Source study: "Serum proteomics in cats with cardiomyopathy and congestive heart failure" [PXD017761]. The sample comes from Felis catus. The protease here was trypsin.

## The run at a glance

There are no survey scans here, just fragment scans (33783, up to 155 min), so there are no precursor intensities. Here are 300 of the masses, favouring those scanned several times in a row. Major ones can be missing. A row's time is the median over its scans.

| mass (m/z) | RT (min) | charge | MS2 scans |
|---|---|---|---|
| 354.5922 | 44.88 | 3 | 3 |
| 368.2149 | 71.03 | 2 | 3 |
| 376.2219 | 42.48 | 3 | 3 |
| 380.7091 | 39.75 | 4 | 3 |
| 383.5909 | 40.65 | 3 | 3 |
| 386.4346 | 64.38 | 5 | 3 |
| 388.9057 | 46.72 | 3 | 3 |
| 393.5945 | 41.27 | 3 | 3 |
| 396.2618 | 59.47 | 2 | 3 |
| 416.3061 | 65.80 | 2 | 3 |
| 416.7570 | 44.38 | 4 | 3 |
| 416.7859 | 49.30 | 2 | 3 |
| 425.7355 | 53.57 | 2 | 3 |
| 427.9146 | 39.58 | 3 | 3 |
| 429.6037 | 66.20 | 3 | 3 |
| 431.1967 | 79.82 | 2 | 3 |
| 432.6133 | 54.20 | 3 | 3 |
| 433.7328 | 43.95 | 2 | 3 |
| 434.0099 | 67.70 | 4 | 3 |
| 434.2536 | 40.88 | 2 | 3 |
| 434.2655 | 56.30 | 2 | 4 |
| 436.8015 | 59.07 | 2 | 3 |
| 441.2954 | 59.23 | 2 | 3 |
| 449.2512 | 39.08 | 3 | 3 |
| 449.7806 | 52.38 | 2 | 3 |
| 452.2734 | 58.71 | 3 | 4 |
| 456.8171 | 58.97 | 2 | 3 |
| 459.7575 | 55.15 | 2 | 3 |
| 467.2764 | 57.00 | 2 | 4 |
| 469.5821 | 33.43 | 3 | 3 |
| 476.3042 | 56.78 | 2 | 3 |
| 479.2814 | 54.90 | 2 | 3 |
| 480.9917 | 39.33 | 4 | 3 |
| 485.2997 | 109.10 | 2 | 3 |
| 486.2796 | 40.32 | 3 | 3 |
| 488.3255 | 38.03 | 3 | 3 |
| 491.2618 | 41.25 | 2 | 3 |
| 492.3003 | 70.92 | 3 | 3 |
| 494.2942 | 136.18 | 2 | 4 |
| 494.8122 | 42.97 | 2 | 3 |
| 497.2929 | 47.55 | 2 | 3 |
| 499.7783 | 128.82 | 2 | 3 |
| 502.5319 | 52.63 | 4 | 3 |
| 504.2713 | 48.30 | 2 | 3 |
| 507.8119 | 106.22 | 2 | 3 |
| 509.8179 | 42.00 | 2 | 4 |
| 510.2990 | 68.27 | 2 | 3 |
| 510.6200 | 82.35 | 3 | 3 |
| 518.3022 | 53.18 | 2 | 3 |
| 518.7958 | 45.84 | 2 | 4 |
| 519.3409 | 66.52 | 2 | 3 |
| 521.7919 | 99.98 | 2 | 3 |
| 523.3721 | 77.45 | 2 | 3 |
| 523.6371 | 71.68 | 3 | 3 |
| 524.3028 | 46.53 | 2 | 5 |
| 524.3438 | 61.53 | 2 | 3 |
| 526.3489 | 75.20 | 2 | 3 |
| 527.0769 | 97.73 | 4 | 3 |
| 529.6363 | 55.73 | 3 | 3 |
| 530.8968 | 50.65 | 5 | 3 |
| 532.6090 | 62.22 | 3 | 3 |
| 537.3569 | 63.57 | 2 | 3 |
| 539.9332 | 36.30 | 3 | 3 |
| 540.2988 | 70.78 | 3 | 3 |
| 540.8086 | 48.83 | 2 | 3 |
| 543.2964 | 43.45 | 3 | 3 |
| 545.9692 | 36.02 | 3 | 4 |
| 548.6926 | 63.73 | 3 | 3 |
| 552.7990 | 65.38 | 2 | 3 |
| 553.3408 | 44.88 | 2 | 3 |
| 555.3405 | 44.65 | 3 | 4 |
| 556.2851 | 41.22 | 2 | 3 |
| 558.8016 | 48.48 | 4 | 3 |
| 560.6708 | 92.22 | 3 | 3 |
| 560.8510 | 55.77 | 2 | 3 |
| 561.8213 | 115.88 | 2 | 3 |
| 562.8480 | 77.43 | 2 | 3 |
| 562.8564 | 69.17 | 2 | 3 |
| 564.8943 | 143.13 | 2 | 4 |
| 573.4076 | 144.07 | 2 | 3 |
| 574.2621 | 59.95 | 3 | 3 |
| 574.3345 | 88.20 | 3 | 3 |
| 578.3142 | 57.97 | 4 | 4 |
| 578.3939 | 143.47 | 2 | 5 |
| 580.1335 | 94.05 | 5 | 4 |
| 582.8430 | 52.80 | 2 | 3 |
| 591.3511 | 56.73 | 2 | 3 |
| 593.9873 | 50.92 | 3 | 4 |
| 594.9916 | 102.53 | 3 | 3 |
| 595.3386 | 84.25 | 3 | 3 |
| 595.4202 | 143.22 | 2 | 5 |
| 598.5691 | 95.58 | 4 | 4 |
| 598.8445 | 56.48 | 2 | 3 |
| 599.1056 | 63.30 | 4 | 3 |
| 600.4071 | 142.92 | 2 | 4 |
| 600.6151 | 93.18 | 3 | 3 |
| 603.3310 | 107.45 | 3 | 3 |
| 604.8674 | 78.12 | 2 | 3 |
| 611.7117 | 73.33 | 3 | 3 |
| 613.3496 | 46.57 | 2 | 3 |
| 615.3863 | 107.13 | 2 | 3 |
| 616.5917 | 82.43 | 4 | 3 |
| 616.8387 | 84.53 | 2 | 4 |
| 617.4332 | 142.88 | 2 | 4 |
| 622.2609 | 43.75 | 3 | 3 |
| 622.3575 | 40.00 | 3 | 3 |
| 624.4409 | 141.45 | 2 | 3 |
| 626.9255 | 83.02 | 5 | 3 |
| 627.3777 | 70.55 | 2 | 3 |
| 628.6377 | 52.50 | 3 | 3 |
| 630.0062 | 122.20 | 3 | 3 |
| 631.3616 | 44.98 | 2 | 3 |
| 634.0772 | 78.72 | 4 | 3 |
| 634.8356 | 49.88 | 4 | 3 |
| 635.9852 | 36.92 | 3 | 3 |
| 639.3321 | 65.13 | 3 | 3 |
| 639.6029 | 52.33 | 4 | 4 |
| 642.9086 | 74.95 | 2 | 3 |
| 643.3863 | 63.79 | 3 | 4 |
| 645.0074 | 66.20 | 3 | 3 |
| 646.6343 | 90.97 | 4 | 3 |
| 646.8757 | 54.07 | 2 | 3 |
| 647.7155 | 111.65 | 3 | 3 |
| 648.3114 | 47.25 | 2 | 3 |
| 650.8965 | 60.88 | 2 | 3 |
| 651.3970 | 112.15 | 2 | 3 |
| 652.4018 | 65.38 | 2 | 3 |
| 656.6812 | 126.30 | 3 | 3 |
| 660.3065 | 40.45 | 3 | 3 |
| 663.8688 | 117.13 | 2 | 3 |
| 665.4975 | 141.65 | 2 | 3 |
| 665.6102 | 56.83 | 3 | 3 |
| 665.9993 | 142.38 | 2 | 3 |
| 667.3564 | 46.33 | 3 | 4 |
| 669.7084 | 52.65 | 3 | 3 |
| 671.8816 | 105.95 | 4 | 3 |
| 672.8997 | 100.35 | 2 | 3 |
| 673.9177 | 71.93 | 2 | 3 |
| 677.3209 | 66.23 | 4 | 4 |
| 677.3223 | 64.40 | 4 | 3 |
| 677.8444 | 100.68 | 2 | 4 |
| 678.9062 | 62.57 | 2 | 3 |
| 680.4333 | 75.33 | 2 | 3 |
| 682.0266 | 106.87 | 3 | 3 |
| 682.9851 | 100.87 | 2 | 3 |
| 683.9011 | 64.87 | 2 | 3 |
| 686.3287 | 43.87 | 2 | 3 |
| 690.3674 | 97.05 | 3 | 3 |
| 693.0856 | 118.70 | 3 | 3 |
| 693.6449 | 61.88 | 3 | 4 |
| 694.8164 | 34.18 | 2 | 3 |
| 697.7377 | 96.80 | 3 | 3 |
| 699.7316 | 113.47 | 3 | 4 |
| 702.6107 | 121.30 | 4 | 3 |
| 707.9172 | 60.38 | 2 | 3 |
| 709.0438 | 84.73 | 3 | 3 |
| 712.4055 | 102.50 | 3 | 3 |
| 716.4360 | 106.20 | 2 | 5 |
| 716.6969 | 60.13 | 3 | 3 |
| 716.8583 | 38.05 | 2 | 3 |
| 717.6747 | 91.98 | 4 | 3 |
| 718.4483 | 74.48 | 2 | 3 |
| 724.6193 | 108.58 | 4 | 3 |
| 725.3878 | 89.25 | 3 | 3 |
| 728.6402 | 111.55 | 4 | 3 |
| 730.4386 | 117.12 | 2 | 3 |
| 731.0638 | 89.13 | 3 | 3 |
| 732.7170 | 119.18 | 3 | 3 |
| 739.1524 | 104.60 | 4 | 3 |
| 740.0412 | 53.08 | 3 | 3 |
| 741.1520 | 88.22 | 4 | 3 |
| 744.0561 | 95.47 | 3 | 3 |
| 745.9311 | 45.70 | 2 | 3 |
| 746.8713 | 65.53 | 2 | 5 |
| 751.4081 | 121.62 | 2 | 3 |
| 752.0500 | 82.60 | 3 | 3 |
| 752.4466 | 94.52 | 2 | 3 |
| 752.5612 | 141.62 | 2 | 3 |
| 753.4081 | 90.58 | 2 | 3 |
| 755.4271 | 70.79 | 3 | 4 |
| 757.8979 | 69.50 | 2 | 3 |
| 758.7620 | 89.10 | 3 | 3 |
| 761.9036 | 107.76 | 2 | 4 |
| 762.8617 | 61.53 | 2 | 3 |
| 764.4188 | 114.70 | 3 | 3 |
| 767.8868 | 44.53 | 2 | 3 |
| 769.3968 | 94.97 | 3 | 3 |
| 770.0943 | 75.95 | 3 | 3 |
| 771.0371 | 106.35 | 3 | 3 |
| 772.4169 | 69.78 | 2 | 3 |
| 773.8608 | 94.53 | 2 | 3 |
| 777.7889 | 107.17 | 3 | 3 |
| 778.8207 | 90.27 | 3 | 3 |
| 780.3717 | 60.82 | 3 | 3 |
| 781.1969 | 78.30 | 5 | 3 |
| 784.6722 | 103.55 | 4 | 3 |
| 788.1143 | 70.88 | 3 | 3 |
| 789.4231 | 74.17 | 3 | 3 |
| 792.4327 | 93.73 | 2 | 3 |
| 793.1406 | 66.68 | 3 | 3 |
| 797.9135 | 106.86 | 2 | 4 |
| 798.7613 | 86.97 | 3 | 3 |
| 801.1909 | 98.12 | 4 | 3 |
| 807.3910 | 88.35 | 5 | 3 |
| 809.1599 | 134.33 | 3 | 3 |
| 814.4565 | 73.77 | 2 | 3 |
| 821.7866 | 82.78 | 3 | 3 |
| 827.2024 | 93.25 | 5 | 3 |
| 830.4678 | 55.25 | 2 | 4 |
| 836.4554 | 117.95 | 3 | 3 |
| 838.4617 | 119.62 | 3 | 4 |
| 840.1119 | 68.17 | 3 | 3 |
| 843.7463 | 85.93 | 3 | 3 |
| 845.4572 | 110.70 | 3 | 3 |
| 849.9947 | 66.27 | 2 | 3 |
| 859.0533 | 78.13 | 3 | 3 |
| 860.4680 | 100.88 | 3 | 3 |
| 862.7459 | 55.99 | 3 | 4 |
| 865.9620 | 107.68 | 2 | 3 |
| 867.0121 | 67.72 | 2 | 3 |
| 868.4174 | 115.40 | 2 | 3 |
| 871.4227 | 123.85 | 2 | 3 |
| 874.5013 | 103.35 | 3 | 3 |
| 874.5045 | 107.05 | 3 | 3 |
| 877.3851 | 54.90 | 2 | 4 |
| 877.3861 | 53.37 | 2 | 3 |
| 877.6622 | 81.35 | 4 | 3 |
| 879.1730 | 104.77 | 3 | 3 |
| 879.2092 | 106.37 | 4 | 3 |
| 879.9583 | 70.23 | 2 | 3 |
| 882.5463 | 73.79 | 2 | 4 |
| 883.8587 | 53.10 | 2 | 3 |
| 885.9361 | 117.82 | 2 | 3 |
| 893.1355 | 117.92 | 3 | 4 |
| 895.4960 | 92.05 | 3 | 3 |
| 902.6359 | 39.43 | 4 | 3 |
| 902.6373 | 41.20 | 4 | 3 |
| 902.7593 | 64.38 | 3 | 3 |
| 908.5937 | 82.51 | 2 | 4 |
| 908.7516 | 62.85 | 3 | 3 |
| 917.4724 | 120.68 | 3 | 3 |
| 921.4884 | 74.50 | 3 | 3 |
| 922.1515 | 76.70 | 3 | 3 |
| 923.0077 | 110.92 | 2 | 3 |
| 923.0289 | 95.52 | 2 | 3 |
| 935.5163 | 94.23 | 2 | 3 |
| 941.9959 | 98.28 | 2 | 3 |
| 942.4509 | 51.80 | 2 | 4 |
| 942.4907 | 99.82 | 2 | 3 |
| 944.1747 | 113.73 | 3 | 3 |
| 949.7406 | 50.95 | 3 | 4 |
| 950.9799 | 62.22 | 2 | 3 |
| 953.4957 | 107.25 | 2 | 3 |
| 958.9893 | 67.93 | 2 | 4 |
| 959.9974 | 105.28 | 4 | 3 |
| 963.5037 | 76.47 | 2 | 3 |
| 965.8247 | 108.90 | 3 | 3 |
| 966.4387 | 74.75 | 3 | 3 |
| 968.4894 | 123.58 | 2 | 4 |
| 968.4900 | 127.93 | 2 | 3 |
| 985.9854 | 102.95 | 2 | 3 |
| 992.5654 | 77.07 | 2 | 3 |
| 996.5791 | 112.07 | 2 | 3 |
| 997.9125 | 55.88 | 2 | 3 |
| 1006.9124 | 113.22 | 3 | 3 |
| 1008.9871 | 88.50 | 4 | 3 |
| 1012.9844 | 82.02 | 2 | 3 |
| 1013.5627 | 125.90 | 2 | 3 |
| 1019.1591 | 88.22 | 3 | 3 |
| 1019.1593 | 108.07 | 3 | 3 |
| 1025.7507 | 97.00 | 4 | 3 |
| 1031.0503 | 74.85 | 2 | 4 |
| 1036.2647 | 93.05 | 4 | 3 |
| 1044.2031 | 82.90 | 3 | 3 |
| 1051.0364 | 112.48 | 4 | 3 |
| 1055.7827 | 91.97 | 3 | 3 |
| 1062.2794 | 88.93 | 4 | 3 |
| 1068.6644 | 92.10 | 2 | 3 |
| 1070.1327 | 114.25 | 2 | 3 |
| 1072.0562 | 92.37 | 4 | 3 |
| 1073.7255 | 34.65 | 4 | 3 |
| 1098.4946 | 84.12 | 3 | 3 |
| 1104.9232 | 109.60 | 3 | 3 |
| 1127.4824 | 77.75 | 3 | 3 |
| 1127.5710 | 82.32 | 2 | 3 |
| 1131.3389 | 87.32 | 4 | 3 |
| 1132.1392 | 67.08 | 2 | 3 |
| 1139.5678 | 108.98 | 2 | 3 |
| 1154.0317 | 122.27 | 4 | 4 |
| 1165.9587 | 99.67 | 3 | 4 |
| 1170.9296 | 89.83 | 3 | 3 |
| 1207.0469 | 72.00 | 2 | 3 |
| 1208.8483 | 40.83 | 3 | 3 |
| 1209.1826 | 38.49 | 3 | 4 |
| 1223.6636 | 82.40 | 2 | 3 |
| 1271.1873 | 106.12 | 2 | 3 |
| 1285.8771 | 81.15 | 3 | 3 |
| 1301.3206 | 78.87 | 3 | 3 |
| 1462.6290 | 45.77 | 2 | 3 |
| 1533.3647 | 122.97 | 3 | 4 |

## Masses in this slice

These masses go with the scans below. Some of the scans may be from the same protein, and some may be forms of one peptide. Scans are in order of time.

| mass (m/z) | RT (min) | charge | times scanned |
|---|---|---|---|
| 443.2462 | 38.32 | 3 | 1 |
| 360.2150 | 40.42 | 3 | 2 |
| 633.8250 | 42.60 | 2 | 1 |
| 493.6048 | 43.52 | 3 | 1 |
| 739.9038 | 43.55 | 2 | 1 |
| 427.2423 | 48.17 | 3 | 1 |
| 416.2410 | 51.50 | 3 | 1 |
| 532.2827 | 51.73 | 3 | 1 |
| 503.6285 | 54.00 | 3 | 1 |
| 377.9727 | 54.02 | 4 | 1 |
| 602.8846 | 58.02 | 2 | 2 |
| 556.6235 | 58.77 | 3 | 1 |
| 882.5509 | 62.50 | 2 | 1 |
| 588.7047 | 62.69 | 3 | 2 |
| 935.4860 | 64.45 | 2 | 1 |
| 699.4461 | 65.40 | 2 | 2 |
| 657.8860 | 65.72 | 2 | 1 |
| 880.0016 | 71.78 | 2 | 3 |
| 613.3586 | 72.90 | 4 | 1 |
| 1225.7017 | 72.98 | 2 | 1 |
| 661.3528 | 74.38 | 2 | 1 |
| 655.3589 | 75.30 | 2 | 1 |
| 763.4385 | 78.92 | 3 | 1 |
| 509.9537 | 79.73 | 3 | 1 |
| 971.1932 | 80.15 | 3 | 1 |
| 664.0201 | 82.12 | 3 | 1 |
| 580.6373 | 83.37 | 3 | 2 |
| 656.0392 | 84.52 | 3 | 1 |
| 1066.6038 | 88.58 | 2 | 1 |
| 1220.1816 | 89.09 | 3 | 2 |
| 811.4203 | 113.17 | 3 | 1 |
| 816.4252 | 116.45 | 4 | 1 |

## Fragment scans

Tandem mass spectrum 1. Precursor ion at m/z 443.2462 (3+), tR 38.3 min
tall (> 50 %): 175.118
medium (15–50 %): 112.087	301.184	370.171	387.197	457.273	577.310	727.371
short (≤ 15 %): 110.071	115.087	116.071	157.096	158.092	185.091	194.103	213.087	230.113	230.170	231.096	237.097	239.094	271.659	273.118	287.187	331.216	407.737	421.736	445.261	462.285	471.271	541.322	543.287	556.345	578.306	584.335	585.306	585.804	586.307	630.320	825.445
Top candidate: (tmt)-TNRPSGVPDR - 99%
From: Ig lambda variable (A0A291NHA5)
Peak labels: 112.087 (imm R-NH3), 157.096 (internal GV), 158.092 (y1-NH3), 175.118 (y1), 185.091 (internal PS), 194.103 (y3^2), 213.087 (internal PD), 230.170 (whole tag), 273.118 (y2-NH3), 301.184 (b3^2), 331.216 (b1), 370.171 (y3-NH3), 387.197 (y3), 421.736 (b6^2), 445.261 (b2), 471.271 (b7^2), 543.287 (y5), 577.310 (b9^2), 584.335 (b3-NH3), 630.320 (y6), 727.371 (y7), 825.445 (b6-NH3)

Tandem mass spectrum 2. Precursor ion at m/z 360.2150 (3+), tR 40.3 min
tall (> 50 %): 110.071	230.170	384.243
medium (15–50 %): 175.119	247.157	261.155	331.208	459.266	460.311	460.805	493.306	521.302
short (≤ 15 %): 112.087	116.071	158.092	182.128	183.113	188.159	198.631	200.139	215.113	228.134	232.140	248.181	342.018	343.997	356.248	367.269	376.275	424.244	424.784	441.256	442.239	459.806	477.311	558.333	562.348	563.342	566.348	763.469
Top candidate: (tmt)-PGHVQVGR - 99%
From: Phosphatidylinositol-glycan-specific phospholipase D (GPLD1, A0ABI7ZE68)
Peak labels: 110.071 (imm H), 112.087 (imm R-NH3), 158.092 (y1-NH3), 175.119 (y1), 200.139 (internal VQ-CO), 215.113 (y2-NH3), 228.134 (internal VQ), 230.170 (whole tag), 232.140 (y2), 261.155 (b3^2), 331.208 (y3), 356.248 (a2), 384.243 (b2), 441.256 (y4-H2O), 442.239 (y4-NH3), 459.266 (y4), 493.306 (a3), 521.302 (b3), 558.333 (y5)

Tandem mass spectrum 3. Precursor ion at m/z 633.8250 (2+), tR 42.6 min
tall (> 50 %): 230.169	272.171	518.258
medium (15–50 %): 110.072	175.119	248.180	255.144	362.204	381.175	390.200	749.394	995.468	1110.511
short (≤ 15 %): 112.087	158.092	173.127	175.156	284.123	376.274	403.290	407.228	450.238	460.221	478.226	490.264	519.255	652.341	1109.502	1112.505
Top candidate: (tmt)-C(cam)QPPPGEPR - 99%
From: Insulin-like growth factor-binding protein 3 (IGFBP3, A0ABI7X3Y3)
Peak labels: 112.087 (imm R-NH3), 158.092 (y1-NH3), 175.119 (y1), 230.169 (whole tag), 255.144 (y2-NH3), 272.171 (y2), 284.123 (internal PGE), 362.204 (a1), 381.175 (internal PPGE), 390.200 (b1), 478.226 (internal PPPGE), 490.264 (a2), 518.258 (b2), 652.341 (y6), 749.394 (y7), 995.468 (b7)

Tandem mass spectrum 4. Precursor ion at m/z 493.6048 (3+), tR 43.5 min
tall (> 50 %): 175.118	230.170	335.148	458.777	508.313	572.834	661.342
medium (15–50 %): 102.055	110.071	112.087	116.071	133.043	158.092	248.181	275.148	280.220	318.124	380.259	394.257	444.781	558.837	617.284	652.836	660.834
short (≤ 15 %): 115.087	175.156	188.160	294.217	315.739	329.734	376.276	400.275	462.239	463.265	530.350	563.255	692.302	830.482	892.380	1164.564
Top candidate: (tmt)-K(tmt)AEEVEC(cam)R - 99%
From: Sushi domain-containing protein (F13B, A0ABI7W620)
Peak labels: 102.055 (imm E), 112.087 (imm R-NH3), 133.043 (imm C(cam)), 158.092 (y1-NH3), 175.118 (y1), 230.170 (whole tag), 294.217 (b1^2), 318.124 (y2-NH3), 329.734 (b2^2), 335.148 (y2), 394.257 (b3^2), 458.777 (b4^2), 508.313 (b5^2), 563.255 (y4), 572.834 (b6^2), 692.302 (y5), 892.380 (y7)

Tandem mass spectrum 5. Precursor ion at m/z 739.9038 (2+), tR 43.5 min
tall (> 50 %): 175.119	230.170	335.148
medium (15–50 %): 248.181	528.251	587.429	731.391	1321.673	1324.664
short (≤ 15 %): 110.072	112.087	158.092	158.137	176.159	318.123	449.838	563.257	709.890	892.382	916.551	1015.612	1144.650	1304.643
Same neutral mass as scan 4, at another charge and at about the same time. Shared peaks include scan 4's y1, y2, y4 and y7.
Top candidate: (tmt)-K(tmt)AEEVEC(cam)R - 99%
From: Sushi domain-containing protein (F13B, A0ABI7W620)
Peak labels: 112.087 (imm R-NH3), 158.092 (y1-NH3), 175.119 (y1), 230.170 (whole tag), 318.123 (y2-NH3), 335.148 (y2), 563.257 (y4), 587.429 (b1), 731.391 (precursor-NH3^2), 892.382 (y7), 916.551 (b4), 1015.612 (b5), 1144.650 (b6)

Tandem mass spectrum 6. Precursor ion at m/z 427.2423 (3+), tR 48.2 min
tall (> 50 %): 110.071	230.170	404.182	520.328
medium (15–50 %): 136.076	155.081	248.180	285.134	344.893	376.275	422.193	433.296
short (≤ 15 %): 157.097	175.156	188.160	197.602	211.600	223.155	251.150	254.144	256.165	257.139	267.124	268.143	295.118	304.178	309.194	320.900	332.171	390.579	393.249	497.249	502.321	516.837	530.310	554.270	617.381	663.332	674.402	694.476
Top candidate: HFHLAGPSGK(tmt) - 99%
From: a variant or close relative of Inter-alpha-trypsin inhibitor heavy chain 4 (ITIH4, A0ABI7XZM6)
Peak labels: 110.071 (imm H), 155.081 (internal GP), 211.600 (b3^2), 223.155 (internal HL-CO), 230.170 (whole tag), 251.150 (internal HL), 257.139 (a2), 267.124 (b2-H2O), 268.143 (b4^2), 285.134 (b2), 309.194 (y4^2), 332.171 (b6^2), 376.275 (y1), 404.182 (b3-H2O), 422.193 (b3), 433.296 (y2), 502.321 (y3-H2O), 520.328 (y3), 617.381 (y4), 663.332 (b6), 674.402 (y5)

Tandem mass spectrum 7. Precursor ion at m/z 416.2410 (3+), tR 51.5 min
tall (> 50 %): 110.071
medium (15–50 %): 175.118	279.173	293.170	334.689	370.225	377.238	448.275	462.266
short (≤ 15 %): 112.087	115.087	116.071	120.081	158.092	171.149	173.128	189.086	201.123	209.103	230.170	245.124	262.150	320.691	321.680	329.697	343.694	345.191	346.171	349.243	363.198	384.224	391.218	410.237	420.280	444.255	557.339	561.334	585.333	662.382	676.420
Top candidate: (tmt)-FAHTVVTSR - 99%
From: Inter-alpha-trypsin inhibitor heavy chain 4 (ITIH4, A0ABI7XZM6)
Peak labels: 110.071 (imm H), 112.087 (imm R-NH3), 120.081 (imm F), 158.092 (y1-NH3), 173.128 (internal TV-CO), 175.118 (y1), 189.086 (internal TS), 201.123 (internal TV), 209.103 (internal AH), 230.170 (whole tag), 245.124 (y2-NH3), 262.150 (y2), 293.170 (b3^2), 334.689 (b4-H2O^2), 343.694 (b4^2), 345.191 (y3-H2O), 346.171 (y3-NH3), 349.243 (a1), 363.198 (y3), 377.238 (b1), 384.224 (b5-H2O^2), 391.218 (y7-H2O^2), 410.237 (precursor-H2O^3), 420.280 (a2), 444.255 (y4-H2O), 448.275 (b2), 462.266 (y4), 557.339 (a3), 561.334 (y5), 585.333 (b3), 662.382 (y6)

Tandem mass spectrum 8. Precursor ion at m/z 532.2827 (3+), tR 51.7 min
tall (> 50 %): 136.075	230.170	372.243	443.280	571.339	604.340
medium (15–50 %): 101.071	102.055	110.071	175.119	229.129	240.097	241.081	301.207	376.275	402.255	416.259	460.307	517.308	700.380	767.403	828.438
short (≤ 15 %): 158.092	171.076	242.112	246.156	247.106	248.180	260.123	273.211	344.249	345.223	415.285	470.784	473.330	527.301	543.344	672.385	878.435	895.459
Top candidate: (tmt)-AAAQEQYSTAVAR - 99%
From: Inter-alpha-trypsin inhibitor heavy chain 4 (ITIH4, A0ABI7XZM6)
Peak labels: 101.071 (imm Q), 102.055 (imm E), 136.075 (imm Y), 158.092 (y1-NH3), 175.119 (y1), 229.129 (y2-NH3), 230.170 (whole tag), 242.112 (internal STA-H2O), 246.156 (y2), 260.123 (internal STA), 273.211 (a1), 301.207 (b1), 344.249 (a2), 345.223 (y3), 372.243 (b2), 415.285 (a3), 416.259 (y4), 443.280 (b3), 517.308 (y5), 543.344 (a4), 571.339 (b4), 604.340 (y6), 672.385 (a5), 700.380 (b5), 767.403 (y7), 828.438 (b6), 878.435 (y8-NH3), 895.459 (y8)

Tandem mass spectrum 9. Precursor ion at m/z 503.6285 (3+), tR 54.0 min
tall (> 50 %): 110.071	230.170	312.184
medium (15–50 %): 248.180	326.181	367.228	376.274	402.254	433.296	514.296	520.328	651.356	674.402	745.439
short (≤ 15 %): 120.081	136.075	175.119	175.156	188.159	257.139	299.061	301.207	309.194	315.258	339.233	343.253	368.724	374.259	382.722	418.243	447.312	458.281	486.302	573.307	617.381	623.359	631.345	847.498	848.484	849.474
Against scan 6, this peptide measures about 229.16 Da heavier. Recurring here: scan 6's y1, y2, y3, y4, y4^2 and y5. Shifted by that mass, divided by the ion's charge: that scan's b2 to 514.296, b3 to 651.356, b3^2 to 326.181, b4^2 to 382.722.
Top candidate: (tmt)-HFHLAGPSGK(tmt) - 99%
From: a variant or close relative of Inter-alpha-trypsin inhibitor heavy chain 4 (ITIH4, A0ABI7XZM6)
Peak labels: 110.071 (imm H), 120.081 (imm F), 230.170 (whole tag), 309.194 (y4^2), 326.181 (b3^2), 339.233 (a1), 367.228 (b1), 376.274 (y1), 382.722 (b4^2), 418.243 (b5^2), 433.296 (y2), 486.302 (a2), 514.296 (b2), 520.328 (y3), 617.381 (y4), 623.359 (a3), 651.356 (b3), 674.402 (y5), 745.439 (y6)

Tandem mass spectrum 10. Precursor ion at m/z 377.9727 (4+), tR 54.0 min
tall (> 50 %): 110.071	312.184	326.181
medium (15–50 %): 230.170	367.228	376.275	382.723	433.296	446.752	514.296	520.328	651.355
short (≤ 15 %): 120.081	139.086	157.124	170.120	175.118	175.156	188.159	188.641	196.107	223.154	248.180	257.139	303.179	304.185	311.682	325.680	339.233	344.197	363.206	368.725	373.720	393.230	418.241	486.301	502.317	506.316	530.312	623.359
Same neutral mass as scan 9, at another charge and at about the same time. Shared peaks include that scan's b2, b3, b3^2, b4^2, b5^2, y1, y2 and y3.
Top candidate: (tmt)-HFHLAGPSGK(tmt) - 99%
From: a variant or close relative of Inter-alpha-trypsin inhibitor heavy chain 4 (ITIH4, A0ABI7XZM6)
Peak labels: 110.071 (imm H), 120.081 (imm F), 188.641 (y1^2), 230.170 (whole tag), 326.181 (b3^2), 339.233 (a1), 367.228 (b1), 373.720 (precursor-NH3^4), 376.275 (y1), 382.723 (b4^2), 418.241 (b5^2), 433.296 (y2), 446.752 (b6^2), 486.301 (a2), 502.317 (y3-H2O), 514.296 (b2), 520.328 (y3), 623.359 (a3), 651.355 (b3)

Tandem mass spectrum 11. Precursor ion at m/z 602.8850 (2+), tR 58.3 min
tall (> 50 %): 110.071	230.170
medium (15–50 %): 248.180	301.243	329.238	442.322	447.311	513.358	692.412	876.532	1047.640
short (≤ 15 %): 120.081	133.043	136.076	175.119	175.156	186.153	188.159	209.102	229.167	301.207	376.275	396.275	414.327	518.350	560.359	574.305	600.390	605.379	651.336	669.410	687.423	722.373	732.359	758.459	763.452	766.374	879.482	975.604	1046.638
Top candidate: (tmt)-VISSAAAK(tmt) - 85%; else (tmt)-VISASAAK(tmt) - 10%
These differ by one swap of neighbours.
From: Glutamyl-tRNA(Gln) amidotransferase subunit B, mitochondrial (GATB, A0ABI7Y0Z8)
Peak labels (top candidate): 230.170 (whole tag), 301.243 (a1), 329.238 (b1), 376.275 (y1), 414.327 (a2), 442.322 (b2), 447.311 (y2), 518.350 (y3), 669.410 (b5-H2O), 687.423 (b5), 758.459 (b6), 763.452 (y6), 876.532 (y7)

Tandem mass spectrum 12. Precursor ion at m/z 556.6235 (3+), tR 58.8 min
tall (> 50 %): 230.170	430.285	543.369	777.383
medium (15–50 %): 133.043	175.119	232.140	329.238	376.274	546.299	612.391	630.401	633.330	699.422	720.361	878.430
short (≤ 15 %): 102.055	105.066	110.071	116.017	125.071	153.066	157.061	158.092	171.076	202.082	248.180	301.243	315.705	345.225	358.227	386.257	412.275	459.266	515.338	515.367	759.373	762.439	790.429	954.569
Top candidate: (tmt)-VTISC(cam)TGSSSNIGR - 99%
From: Ig lambda variable (A0A291NHA5)
Peak labels: 133.043 (imm C(cam)), 158.092 (y1-NH3), 175.119 (y1), 202.082 (internal SN), 230.170 (whole tag), 232.140 (y2), 301.243 (a1), 329.238 (b1), 345.225 (y3), 412.275 (b2-H2O), 430.285 (b2), 459.266 (y4), 543.369 (b3), 546.299 (y5), 612.391 (b4-H2O), 630.401 (b4), 633.330 (y6), 720.361 (y7), 759.373 (y8-H2O), 762.439 (a5), 777.383 (y8), 790.429 (b5), 878.430 (y9)

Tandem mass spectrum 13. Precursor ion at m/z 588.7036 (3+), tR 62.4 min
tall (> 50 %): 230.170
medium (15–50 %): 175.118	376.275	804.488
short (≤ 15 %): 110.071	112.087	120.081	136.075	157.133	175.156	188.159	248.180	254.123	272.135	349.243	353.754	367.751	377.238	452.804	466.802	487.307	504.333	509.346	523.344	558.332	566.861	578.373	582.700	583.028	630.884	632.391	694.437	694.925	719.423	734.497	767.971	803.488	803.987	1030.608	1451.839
Top candidate: (tmt)-FK(tmt)PTLSQQK(tmt) - 99%
From: Inter-alpha-trypsin inhibitor heavy chain 4 (ITIH4, A0ABI7XZM6)
Peak labels: 120.081 (imm F), 230.170 (whole tag), 349.243 (a1), 367.751 (b2^2), 376.275 (y1), 377.238 (b1), 466.802 (b4^2), 487.307 (y2-NH3), 504.333 (y2), 523.344 (b5^2), 566.861 (b6^2), 582.700 (precursor-H2O^3), 583.028 (precursor-NH3^3), 630.884 (b7^2), 632.391 (y3), 694.437 (y8^2), 719.423 (y4), 734.497 (b2), 1030.608 (y7)

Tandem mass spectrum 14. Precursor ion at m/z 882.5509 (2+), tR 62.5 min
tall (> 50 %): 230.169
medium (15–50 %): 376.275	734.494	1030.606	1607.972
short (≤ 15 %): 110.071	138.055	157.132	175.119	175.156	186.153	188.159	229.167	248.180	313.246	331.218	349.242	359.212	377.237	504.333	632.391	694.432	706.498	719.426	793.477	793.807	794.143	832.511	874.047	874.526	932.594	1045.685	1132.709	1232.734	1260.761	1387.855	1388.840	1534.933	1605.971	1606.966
The same neutral mass as scan 13, at another charge and at about the same time. Shared peaks include scan 13's b1, b2, y1, y2, y3, y4, y7 and y8^2.
Top candidate: (tmt)-FK(tmt)PTLSQQK(tmt) - 99%
From: Inter-alpha-trypsin inhibitor heavy chain 4 (ITIH4, A0ABI7XZM6)
Peak labels: 230.169 (whole tag), 349.242 (a1), 376.275 (y1), 377.237 (b1), 504.333 (y2), 632.391 (y3), 694.432 (y8^2), 706.498 (a2), 719.426 (y4), 734.494 (b2), 832.511 (y5), 874.047 (precursor-NH3^2), 932.594 (b4), 1030.606 (y7), 1045.685 (b5), 1132.709 (b6), 1260.761 (b7), 1387.855 (y8), 1388.840 (b8)

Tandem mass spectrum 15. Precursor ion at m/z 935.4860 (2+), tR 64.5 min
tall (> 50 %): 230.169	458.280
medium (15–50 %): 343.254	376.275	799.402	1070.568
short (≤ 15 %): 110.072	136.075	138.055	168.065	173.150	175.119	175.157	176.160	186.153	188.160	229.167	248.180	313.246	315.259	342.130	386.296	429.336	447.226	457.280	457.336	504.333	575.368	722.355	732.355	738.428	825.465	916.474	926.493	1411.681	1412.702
Top candidate: no reliable match

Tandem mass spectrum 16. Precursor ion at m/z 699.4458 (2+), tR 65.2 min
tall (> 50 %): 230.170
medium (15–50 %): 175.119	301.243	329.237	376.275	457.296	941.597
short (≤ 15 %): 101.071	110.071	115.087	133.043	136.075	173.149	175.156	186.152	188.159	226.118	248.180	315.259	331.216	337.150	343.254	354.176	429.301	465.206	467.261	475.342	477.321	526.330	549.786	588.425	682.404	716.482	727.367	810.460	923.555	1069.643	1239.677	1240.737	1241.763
Top candidate: (tmt)-VQPQQLVK(tmt) - 99%
From: Inter-alpha-trypsin inhibitor heavy chain 4 (ITIH4, A0ABI7XZM6)
Peak labels: 101.071 (imm Q), 226.118 (internal QP), 230.170 (whole tag), 301.243 (a1), 329.237 (b1), 354.176 (internal QPQ), 376.275 (y1), 429.301 (a2), 457.296 (b2), 467.261 (internal PQQL), 475.342 (y2), 588.425 (y3), 682.404 (b4), 716.482 (y4), 810.460 (b5), 923.555 (b6), 941.597 (y6), 1069.643 (y7)

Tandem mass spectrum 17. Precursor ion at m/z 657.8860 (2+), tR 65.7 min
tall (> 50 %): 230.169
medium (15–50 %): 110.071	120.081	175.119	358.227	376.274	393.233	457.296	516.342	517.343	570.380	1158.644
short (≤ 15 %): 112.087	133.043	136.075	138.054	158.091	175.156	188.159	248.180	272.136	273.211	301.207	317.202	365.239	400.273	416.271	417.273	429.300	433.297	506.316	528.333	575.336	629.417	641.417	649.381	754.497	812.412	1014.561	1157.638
Top candidate: (tmt)-AVQLLSNANR - 99%
From: Inter-alpha-trypsin inhibitor heavy chain 4 (ITIH4, A0ABI7XZM6)
Peak labels: 112.087 (imm R-NH3), 158.091 (y1-NH3), 175.119 (y1), 230.169 (whole tag), 272.136 (y2-NH3), 273.211 (a1), 301.207 (b1), 400.273 (b2), 528.333 (b3), 641.417 (b4), 754.497 (b5), 1014.561 (y9)

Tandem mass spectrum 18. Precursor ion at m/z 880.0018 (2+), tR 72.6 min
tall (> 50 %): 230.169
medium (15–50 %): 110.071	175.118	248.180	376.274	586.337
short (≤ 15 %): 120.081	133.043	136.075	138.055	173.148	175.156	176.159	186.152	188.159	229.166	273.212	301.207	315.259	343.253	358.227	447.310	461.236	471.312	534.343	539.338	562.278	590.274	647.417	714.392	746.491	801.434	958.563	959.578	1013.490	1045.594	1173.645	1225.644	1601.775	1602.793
Top candidate: (tmt)-LQDQSPDVLSAK(tmt) - 99%
From: Inter-alpha-trypsin inhibitor heavy chain 4 (ITIH4, A0ABI7XZM6)
Peak labels: 230.169 (whole tag), 315.259 (a1), 343.253 (b1), 376.274 (y1), 447.310 (y2), 471.312 (b2), 534.343 (y3), 586.337 (b3), 647.417 (y4), 714.392 (b4), 746.491 (y5), 801.434 (b5), 958.563 (y7), 1013.490 (b7), 1045.594 (y8), 1173.645 (y9), 1225.644 (b9)

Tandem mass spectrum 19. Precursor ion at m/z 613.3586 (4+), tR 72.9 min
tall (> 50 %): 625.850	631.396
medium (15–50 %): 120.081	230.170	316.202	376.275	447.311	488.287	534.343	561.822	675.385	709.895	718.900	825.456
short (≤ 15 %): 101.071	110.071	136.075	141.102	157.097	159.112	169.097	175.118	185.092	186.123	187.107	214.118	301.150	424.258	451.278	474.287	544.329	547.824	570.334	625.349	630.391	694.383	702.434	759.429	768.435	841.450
Top candidate: (tmt)-K(tmt)MEQFQVSVNVAPSAK(tmt) - 99%
From: Inter-alpha-trypsin inhibitor heavy chain 4 (ITIH4, A0ABI7XZM6)
Peak labels: 101.071 (imm Q), 120.081 (imm F), 141.102 (internal AP-CO), 157.097 (internal PS-CO), 159.112 (internal VS-CO), 169.097 (internal AP), 185.092 (internal PS), 186.123 (internal VN-CO), 187.107 (internal VS), 214.118 (internal VN), 230.170 (whole tag), 301.150 (internal SVN), 316.202 (y4^2), 376.275 (y1), 424.258 (b3^2), 447.311 (y2), 488.287 (b4^2), 534.343 (y3), 561.822 (b5^2), 625.850 (b6^2), 631.396 (y4), 675.385 (b7^2), 702.434 (y5), 709.895 (b8-H2O^2), 718.900 (b8^2), 759.429 (b9-H2O^2), 768.435 (b9^2), 825.456 (b10^2)

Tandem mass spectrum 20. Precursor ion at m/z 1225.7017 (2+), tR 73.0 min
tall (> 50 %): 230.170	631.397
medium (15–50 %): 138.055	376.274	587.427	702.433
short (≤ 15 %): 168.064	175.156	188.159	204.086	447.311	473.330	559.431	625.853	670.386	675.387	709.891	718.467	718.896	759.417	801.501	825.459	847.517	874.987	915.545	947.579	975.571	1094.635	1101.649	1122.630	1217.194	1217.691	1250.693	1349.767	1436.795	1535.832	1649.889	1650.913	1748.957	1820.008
The same neutral mass as scan 19, at another charge and at about the same time. Shared peaks include that scan's b8^2, b10^2, y1, y2, y4 and y5.
Top candidate: (tmt)-K(tmt)MEQFQVSVNVAPSAK(tmt) - 99%
From: Inter-alpha-trypsin inhibitor heavy chain 4 (ITIH4, A0ABI7XZM6)
Peak labels: 230.170 (whole tag), 376.274 (y1), 447.311 (y2), 559.431 (a1), 587.427 (b1), 631.397 (y4), 702.433 (y5), 709.891 (b8-H2O^2), 718.467 (b2), 718.896 (b8^2), 801.501 (y6), 825.459 (b10^2), 847.517 (b3), 874.987 (b11^2), 915.545 (y7), 947.579 (a4), 975.571 (b4), 1094.635 (a5), 1101.649 (y9), 1122.630 (b5), 1217.194 (precursor-NH3^2), 1217.691 (precursor-NH3^2 13C), 1250.693 (b6), 1349.767 (b7), 1436.795 (b8), 1649.889 (b10), 1748.957 (b11), 1820.008 (b12)

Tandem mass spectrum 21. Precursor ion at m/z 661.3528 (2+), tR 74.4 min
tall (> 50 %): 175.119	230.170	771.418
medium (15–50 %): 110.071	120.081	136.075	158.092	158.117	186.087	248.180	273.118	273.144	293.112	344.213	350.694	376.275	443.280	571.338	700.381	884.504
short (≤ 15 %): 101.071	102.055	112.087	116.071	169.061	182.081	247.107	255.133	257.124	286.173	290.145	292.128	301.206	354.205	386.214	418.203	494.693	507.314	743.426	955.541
Top candidate: (tmt)-NVQEAIAGQY - 99%
From: Inter-alpha-trypsin inhibitor heavy chain 4 (ITIH4, A0ABI7XZM6)
Peak labels: 101.071 (imm Q), 102.055 (imm E), 136.075 (imm Y), 182.081 (y1), 230.170 (whole tag), 257.124 (internal AGQ), 292.128 (y2-H2O), 293.112 (y2-NH3), 344.213 (b1), 443.280 (b2), 571.338 (b3), 700.381 (b4), 743.426 (a5), 771.418 (b5), 884.504 (b6), 955.541 (b7)

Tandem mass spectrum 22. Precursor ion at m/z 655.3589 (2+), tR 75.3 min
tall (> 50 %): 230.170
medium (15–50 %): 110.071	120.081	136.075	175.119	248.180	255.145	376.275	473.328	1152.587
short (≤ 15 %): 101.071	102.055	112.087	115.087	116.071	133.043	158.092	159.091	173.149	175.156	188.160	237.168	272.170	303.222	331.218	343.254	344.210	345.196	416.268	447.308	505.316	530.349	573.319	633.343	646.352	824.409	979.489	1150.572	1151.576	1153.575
Top candidate: (tmt)-TYGWSLTPR - 99%
From: Sushi domain-containing protein (F13B, A0ABI7W620)
Peak labels: 112.087 (imm R-NH3), 136.075 (imm Y), 158.092 (y1-NH3), 159.091 (imm W), 175.119 (y1), 230.170 (whole tag), 255.145 (y2-NH3), 272.170 (y2), 303.222 (a1), 331.218 (b1), 646.352 (precursor-H2O^2), 824.409 (b5), 979.489 (y8)

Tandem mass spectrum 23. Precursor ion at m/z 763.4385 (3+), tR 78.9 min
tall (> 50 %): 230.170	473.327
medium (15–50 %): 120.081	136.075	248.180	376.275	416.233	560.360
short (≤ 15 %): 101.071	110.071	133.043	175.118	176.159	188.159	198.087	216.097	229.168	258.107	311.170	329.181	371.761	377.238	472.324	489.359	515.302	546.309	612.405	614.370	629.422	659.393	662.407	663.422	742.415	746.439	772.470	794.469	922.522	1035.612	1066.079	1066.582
Top candidate: (tmt)-ADVVQEATFQVELPK(tmt)R - 90%
From: Inter-alpha-trypsin inhibitor heavy chain 4 (ITIH4, A0ABI7XZM6)
Peak labels: 101.071 (imm Q), 120.081 (imm F), 175.118 (y1), 230.170 (whole tag), 371.761 (y4^2), 416.233 (b2), 515.302 (b3), 612.405 (y3-NH3), 614.370 (b4), 629.422 (y3)

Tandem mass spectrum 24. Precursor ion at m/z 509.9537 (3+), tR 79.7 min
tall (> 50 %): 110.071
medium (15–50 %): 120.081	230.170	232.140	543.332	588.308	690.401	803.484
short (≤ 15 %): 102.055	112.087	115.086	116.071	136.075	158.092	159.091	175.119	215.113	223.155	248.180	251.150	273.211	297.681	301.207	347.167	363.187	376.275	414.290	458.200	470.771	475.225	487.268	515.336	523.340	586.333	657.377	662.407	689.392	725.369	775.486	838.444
Top candidate: (tmt)-ALEFLHLQDGR - 99%
From: Phosphatidylinositol-glycan-specific phospholipase D (GPLD1, A0ABI7ZE68)
Peak labels: 102.055 (imm E), 110.071 (imm H), 112.087 (imm R-NH3), 120.081 (imm F), 158.092 (y1-NH3), 175.119 (y1), 215.113 (y2-NH3), 223.155 (internal LH-CO), 230.170 (whole tag), 232.140 (y2), 251.150 (internal LH), 273.211 (a1), 301.207 (b1), 347.167 (y3), 363.187 (y6^2), 414.290 (b2), 458.200 (y4-NH3), 470.771 (b6^2), 475.225 (y4), 515.336 (a3), 543.332 (b3), 588.308 (y5), 662.407 (a4), 690.401 (b4), 725.369 (y6), 775.486 (a5), 803.484 (b5), 838.444 (y7)

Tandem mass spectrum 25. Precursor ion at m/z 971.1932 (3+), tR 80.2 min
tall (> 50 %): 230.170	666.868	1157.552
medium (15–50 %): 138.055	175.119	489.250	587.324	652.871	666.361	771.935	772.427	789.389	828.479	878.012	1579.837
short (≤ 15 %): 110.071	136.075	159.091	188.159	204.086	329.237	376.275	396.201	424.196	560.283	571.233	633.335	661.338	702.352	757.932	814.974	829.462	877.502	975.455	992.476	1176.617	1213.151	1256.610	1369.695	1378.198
Top candidate: (tmt)-SGDATQWK(tmt)PLLVPASAEDVNQAR - 99%
From: Inter-alpha-trypsin inhibitor heavy chain 4 (ITIH4, A0ABI7XZM6)
Peak labels: 159.091 (imm W), 175.119 (y1), 230.170 (whole tag), 489.250 (b3), 560.283 (b4), 571.233 (internal PASAED), 587.324 (y5), 633.335 (a5), 661.338 (b5), 666.868 (b8^2), 702.352 (y6), 771.935 (b10^2), 789.389 (b6), 828.479 (b11^2), 878.012 (b12^2), 1157.552 (y11), 1256.610 (y12), 1369.695 (y13), 1579.837 (y15)

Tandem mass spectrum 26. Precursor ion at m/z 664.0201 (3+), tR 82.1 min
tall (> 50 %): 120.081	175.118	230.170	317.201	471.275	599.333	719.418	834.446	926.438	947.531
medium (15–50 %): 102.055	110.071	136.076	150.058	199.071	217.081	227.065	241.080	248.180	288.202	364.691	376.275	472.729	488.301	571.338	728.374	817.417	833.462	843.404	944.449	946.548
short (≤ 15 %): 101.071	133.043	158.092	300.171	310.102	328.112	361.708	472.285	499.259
Top candidate: (tmt)-SPGQEDTVLN(deam)GNFIIR - 99%
From: Inter-alpha-trypsin inhibitor heavy chain 4 (ITIH4, A0ABI7XZM6)
Peak labels: 101.071 (imm Q), 102.055 (imm E), 120.081 (imm F), 158.092 (y1-NH3), 175.118 (y1), 199.071 (internal DT-H2O), 217.081 (internal DT), 230.170 (whole tag), 288.202 (y2), 317.201 (b1), 471.275 (b3), 571.338 (a4), 599.333 (b4), 719.418 (y6), 728.374 (b5), 817.417 (y7-NH3), 834.446 (y7), 843.404 (b6), 926.438 (b7-H2O), 944.449 (b7), 947.531 (y8)

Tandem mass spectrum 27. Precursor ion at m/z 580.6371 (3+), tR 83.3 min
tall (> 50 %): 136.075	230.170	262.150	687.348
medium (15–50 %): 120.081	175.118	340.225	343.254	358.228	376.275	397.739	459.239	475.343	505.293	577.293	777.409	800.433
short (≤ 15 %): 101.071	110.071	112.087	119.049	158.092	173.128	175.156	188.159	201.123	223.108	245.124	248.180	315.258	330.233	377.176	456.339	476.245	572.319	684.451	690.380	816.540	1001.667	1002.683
Top candidate: (tmt)-NDIDIYSLTVDSR - 99%
From: Inter-alpha-trypsin inhibitor heavy chain 4 (ITIH4, A0ABI7XZM6)
Peak labels: 112.087 (imm R-NH3), 136.075 (imm Y), 158.092 (y1-NH3), 173.128 (internal SL-CO), 175.118 (y1), 201.123 (internal SL), 230.170 (whole tag), 245.124 (y2-NH3), 262.150 (y2), 377.176 (y3), 459.239 (b2), 476.245 (y4), 572.319 (b3), 577.293 (y5), 687.348 (b4), 690.380 (y6), 777.409 (y7), 800.433 (b5)

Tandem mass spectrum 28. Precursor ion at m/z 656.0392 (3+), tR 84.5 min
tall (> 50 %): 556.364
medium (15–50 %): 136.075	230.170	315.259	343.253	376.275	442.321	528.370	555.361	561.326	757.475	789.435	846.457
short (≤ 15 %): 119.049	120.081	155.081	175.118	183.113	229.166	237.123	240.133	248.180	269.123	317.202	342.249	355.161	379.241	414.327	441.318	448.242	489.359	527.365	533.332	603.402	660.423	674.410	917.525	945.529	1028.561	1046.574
Top candidate: (tmt)-SMIIDGVTYPGNIK(tmt) - 99%
From: Inter-alpha-trypsin inhibitor heavy chain 4 (ITIH4, A0ABI7XZM6)
Peak labels: 136.075 (imm Y), 155.081 (internal PG), 230.170 (whole tag), 269.123 (internal PGN), 317.202 (b1), 376.275 (y1), 379.241 (y5^2), 448.242 (b2), 489.359 (y2), 533.332 (a3), 561.326 (b3), 603.402 (y3), 660.423 (y4), 674.410 (b4), 757.475 (y5), 789.435 (b5), 846.457 (b6), 917.525 (a7), 945.529 (b7), 1028.561 (b8-H2O), 1046.574 (b8)

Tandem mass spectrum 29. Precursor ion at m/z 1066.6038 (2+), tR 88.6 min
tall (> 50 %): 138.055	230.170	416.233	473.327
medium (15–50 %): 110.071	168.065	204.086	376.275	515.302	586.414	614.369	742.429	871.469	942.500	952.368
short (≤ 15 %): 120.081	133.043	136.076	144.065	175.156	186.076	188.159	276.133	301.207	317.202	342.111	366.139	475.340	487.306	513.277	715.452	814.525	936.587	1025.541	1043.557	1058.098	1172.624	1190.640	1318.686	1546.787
Against scan 23, the neutral mass is about 156.10 Da lighter. The peaks in common include scan 23's b2, b3 and b4. Shifted by that mass: that scan's y3 to 473.327 (y2 here).
Top candidate: (tmt)-ADVVQEATFQVELPK(tmt) - 99%
From: Inter-alpha-trypsin inhibitor heavy chain 4 (ITIH4, A0ABI7XZM6)
Peak labels: 120.081 (imm F), 230.170 (whole tag), 276.133 (internal FQ), 301.207 (b1), 376.275 (y1), 416.233 (b2), 473.327 (y2), 487.306 (a3), 515.302 (b3), 586.414 (y3), 614.369 (b4), 715.452 (y4), 742.429 (b5), 814.525 (y5), 871.469 (b6), 942.500 (b7), 1025.541 (b8-H2O), 1043.557 (b8), 1058.098 (precursor-NH3^2), 1172.624 (b9-H2O), 1318.686 (b10), 1546.787 (b12)

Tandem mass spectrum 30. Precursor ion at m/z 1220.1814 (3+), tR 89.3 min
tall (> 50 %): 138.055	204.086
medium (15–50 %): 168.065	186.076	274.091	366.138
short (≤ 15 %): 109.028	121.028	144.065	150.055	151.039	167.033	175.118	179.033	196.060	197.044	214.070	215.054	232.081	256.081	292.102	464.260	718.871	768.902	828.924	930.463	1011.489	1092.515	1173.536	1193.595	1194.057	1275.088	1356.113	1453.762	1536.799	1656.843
Top candidate: no peptide assigned

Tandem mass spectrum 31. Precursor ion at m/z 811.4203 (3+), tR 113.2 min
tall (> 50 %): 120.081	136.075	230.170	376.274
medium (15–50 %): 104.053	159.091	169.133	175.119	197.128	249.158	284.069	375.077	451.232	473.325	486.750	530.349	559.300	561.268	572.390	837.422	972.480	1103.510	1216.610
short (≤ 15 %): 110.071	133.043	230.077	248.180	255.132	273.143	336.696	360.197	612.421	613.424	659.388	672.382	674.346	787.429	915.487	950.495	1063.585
Top candidate: (tmt)-GGTNINDAMLMAVQLLSNANR - 99%
From: Inter-alpha-trypsin inhibitor heavy chain 4 (ITIH4, A0ABI7XZM6)
Peak labels: 104.053 (imm M), 175.119 (y1), 230.170 (whole tag), 360.197 (y3), 559.300 (b4), 561.268 (y5), 672.382 (b5), 674.346 (y6), 787.429 (y7), 915.487 (y8), 972.480 (b8), 1103.510 (b9), 1216.610 (b10)

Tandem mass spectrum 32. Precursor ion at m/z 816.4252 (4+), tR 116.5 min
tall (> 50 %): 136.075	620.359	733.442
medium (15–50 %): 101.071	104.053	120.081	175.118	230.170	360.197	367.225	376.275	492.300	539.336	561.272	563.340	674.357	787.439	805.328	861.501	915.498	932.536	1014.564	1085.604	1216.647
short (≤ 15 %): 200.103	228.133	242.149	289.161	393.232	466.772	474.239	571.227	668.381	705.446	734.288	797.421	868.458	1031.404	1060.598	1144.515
Against scan 31, this peptide measures about 830.43 Da heavier. The peaks in common include scan 31's y1, y3, y5, y6, y7 and y8.
Top candidate: (tmt)-YVAGIQAQGGTNINDAMLMAVQLLSNANR - 99%
From: Inter-alpha-trypsin inhibitor heavy chain 4 (ITIH4, A0ABI7XZM6)
Peak labels: 101.071 (imm Q), 104.053 (imm M), 136.075 (imm Y), 175.118 (y1), 200.103 (internal QA), 228.133 (internal NI), 230.170 (whole tag), 242.149 (internal IQ), 289.161 (y2), 360.197 (y3), 393.232 (b1), 474.239 (y4), 492.300 (b2), 561.272 (y5), 563.340 (b3), 620.359 (b4), 674.357 (y6), 705.446 (a5), 733.442 (b5), 787.439 (y7), 861.501 (b6), 915.498 (y8), 932.536 (b7), 1014.564 (y9), 1060.598 (b8), 1085.604 (y10), 1216.647 (y11)

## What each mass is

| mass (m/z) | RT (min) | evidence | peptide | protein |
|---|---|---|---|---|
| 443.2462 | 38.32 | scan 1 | (tmt)-TNRPSGVPDR | Ig lambda variable (A0A291NHA5) |
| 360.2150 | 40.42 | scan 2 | (tmt)-PGHVQVGR | GPLD1 |
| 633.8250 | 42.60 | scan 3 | (tmt)-C(cam)QPPPGEPR | IGFBP3 |
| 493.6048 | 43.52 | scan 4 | (tmt)-K(tmt)AEEVEC(cam)R | F13B |
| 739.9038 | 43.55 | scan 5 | (tmt)-K(tmt)AEEVEC(cam)R | F13B |
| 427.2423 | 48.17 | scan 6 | HFHLAGPSGK(tmt) | a variant or close relative of ITIH4 |
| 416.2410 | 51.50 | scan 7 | (tmt)-FAHTVVTSR | ITIH4 |
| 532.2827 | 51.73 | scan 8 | (tmt)-AAAQEQYSTAVAR | ITIH4 |
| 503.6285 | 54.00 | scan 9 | (tmt)-HFHLAGPSGK(tmt) | a variant or close relative of ITIH4 |
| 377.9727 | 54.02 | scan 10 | (tmt)-HFHLAGPSGK(tmt) | a variant or close relative of ITIH4 |
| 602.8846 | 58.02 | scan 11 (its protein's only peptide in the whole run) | (tmt)-VISSAAAK(tmt) | GATB (rests on one peptide) |
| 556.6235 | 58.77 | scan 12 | (tmt)-VTISC(cam)TGSSSNIGR | Ig lambda variable (A0A291NHA5) |
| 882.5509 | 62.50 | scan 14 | (tmt)-FK(tmt)PTLSQQK(tmt) | ITIH4 |
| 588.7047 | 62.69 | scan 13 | (tmt)-FK(tmt)PTLSQQK(tmt) | ITIH4 |
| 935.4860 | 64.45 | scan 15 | not assigned | - |
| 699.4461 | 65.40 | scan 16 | (tmt)-VQPQQLVK(tmt) | ITIH4 |
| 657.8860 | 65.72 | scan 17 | (tmt)-AVQLLSNANR | ITIH4 |
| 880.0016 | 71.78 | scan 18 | (tmt)-LQDQSPDVLSAK(tmt) | ITIH4 |
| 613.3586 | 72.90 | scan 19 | (tmt)-K(tmt)MEQFQVSVNVAPSAK(tmt) | ITIH4 |
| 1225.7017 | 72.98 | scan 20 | (tmt)-K(tmt)MEQFQVSVNVAPSAK(tmt) | ITIH4 |
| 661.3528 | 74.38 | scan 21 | (tmt)-NVQEAIAGQY | ITIH4 |
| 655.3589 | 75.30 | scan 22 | (tmt)-TYGWSLTPR | F13B |
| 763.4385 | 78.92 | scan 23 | (tmt)-ADVVQEATFQVELPK(tmt)R | ITIH4 |
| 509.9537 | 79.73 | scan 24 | (tmt)-ALEFLHLQDGR | GPLD1 |
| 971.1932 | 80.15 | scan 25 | (tmt)-SGDATQWK(tmt)PLLVPASAEDVNQAR | ITIH4 |
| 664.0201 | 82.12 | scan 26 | (tmt)-SPGQEDTVLN(deam)GNFIIR | ITIH4 |
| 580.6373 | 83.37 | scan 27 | (tmt)-NDIDIYSLTVDSR | ITIH4 |
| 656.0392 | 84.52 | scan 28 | (tmt)-SMIIDGVTYPGNIK(tmt) | ITIH4 |
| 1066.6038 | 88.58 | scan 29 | (tmt)-ADVVQEATFQVELPK(tmt) | ITIH4 |
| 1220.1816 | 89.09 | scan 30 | not assigned | - |
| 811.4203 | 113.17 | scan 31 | (tmt)-GGTNINDAMLMAVQLLSNANR | ITIH4 |
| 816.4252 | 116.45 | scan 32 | (tmt)-YVAGIQAQGGTNINDAMLMAVQLLSNANR | ITIH4 |

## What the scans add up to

- Scans 1 and 12: 2 peptides of Ig lambda variable (A0A291NHA5). These scans cover residues 37-50 and 73-82 of its 192 residues.
- Scans 2 and 24: 2 peptides of Phosphatidylinositol-glycan-specific phospholipase D (GPLD1, A0ABI7ZE68). These scans cover residues 36-46 and 407-414 of its 839 residues.
- Scans 4, 5 and 22: 2 peptides of Sushi domain-containing protein (F13B, A0ABI7W620). These scans cover residues 191-207 of its 661 residues.
- Scans 6, 7, 8, 9, 10, 13, 14, 16, 17, 18, 19, 20, 21, 23, 25, 26, 27, 28, 29, 31 and 32: 17 peptides of Inter-alpha-trypsin inhibitor heavy chain 4 (ITIH4, A0ABI7XZM6) or of its close relatives.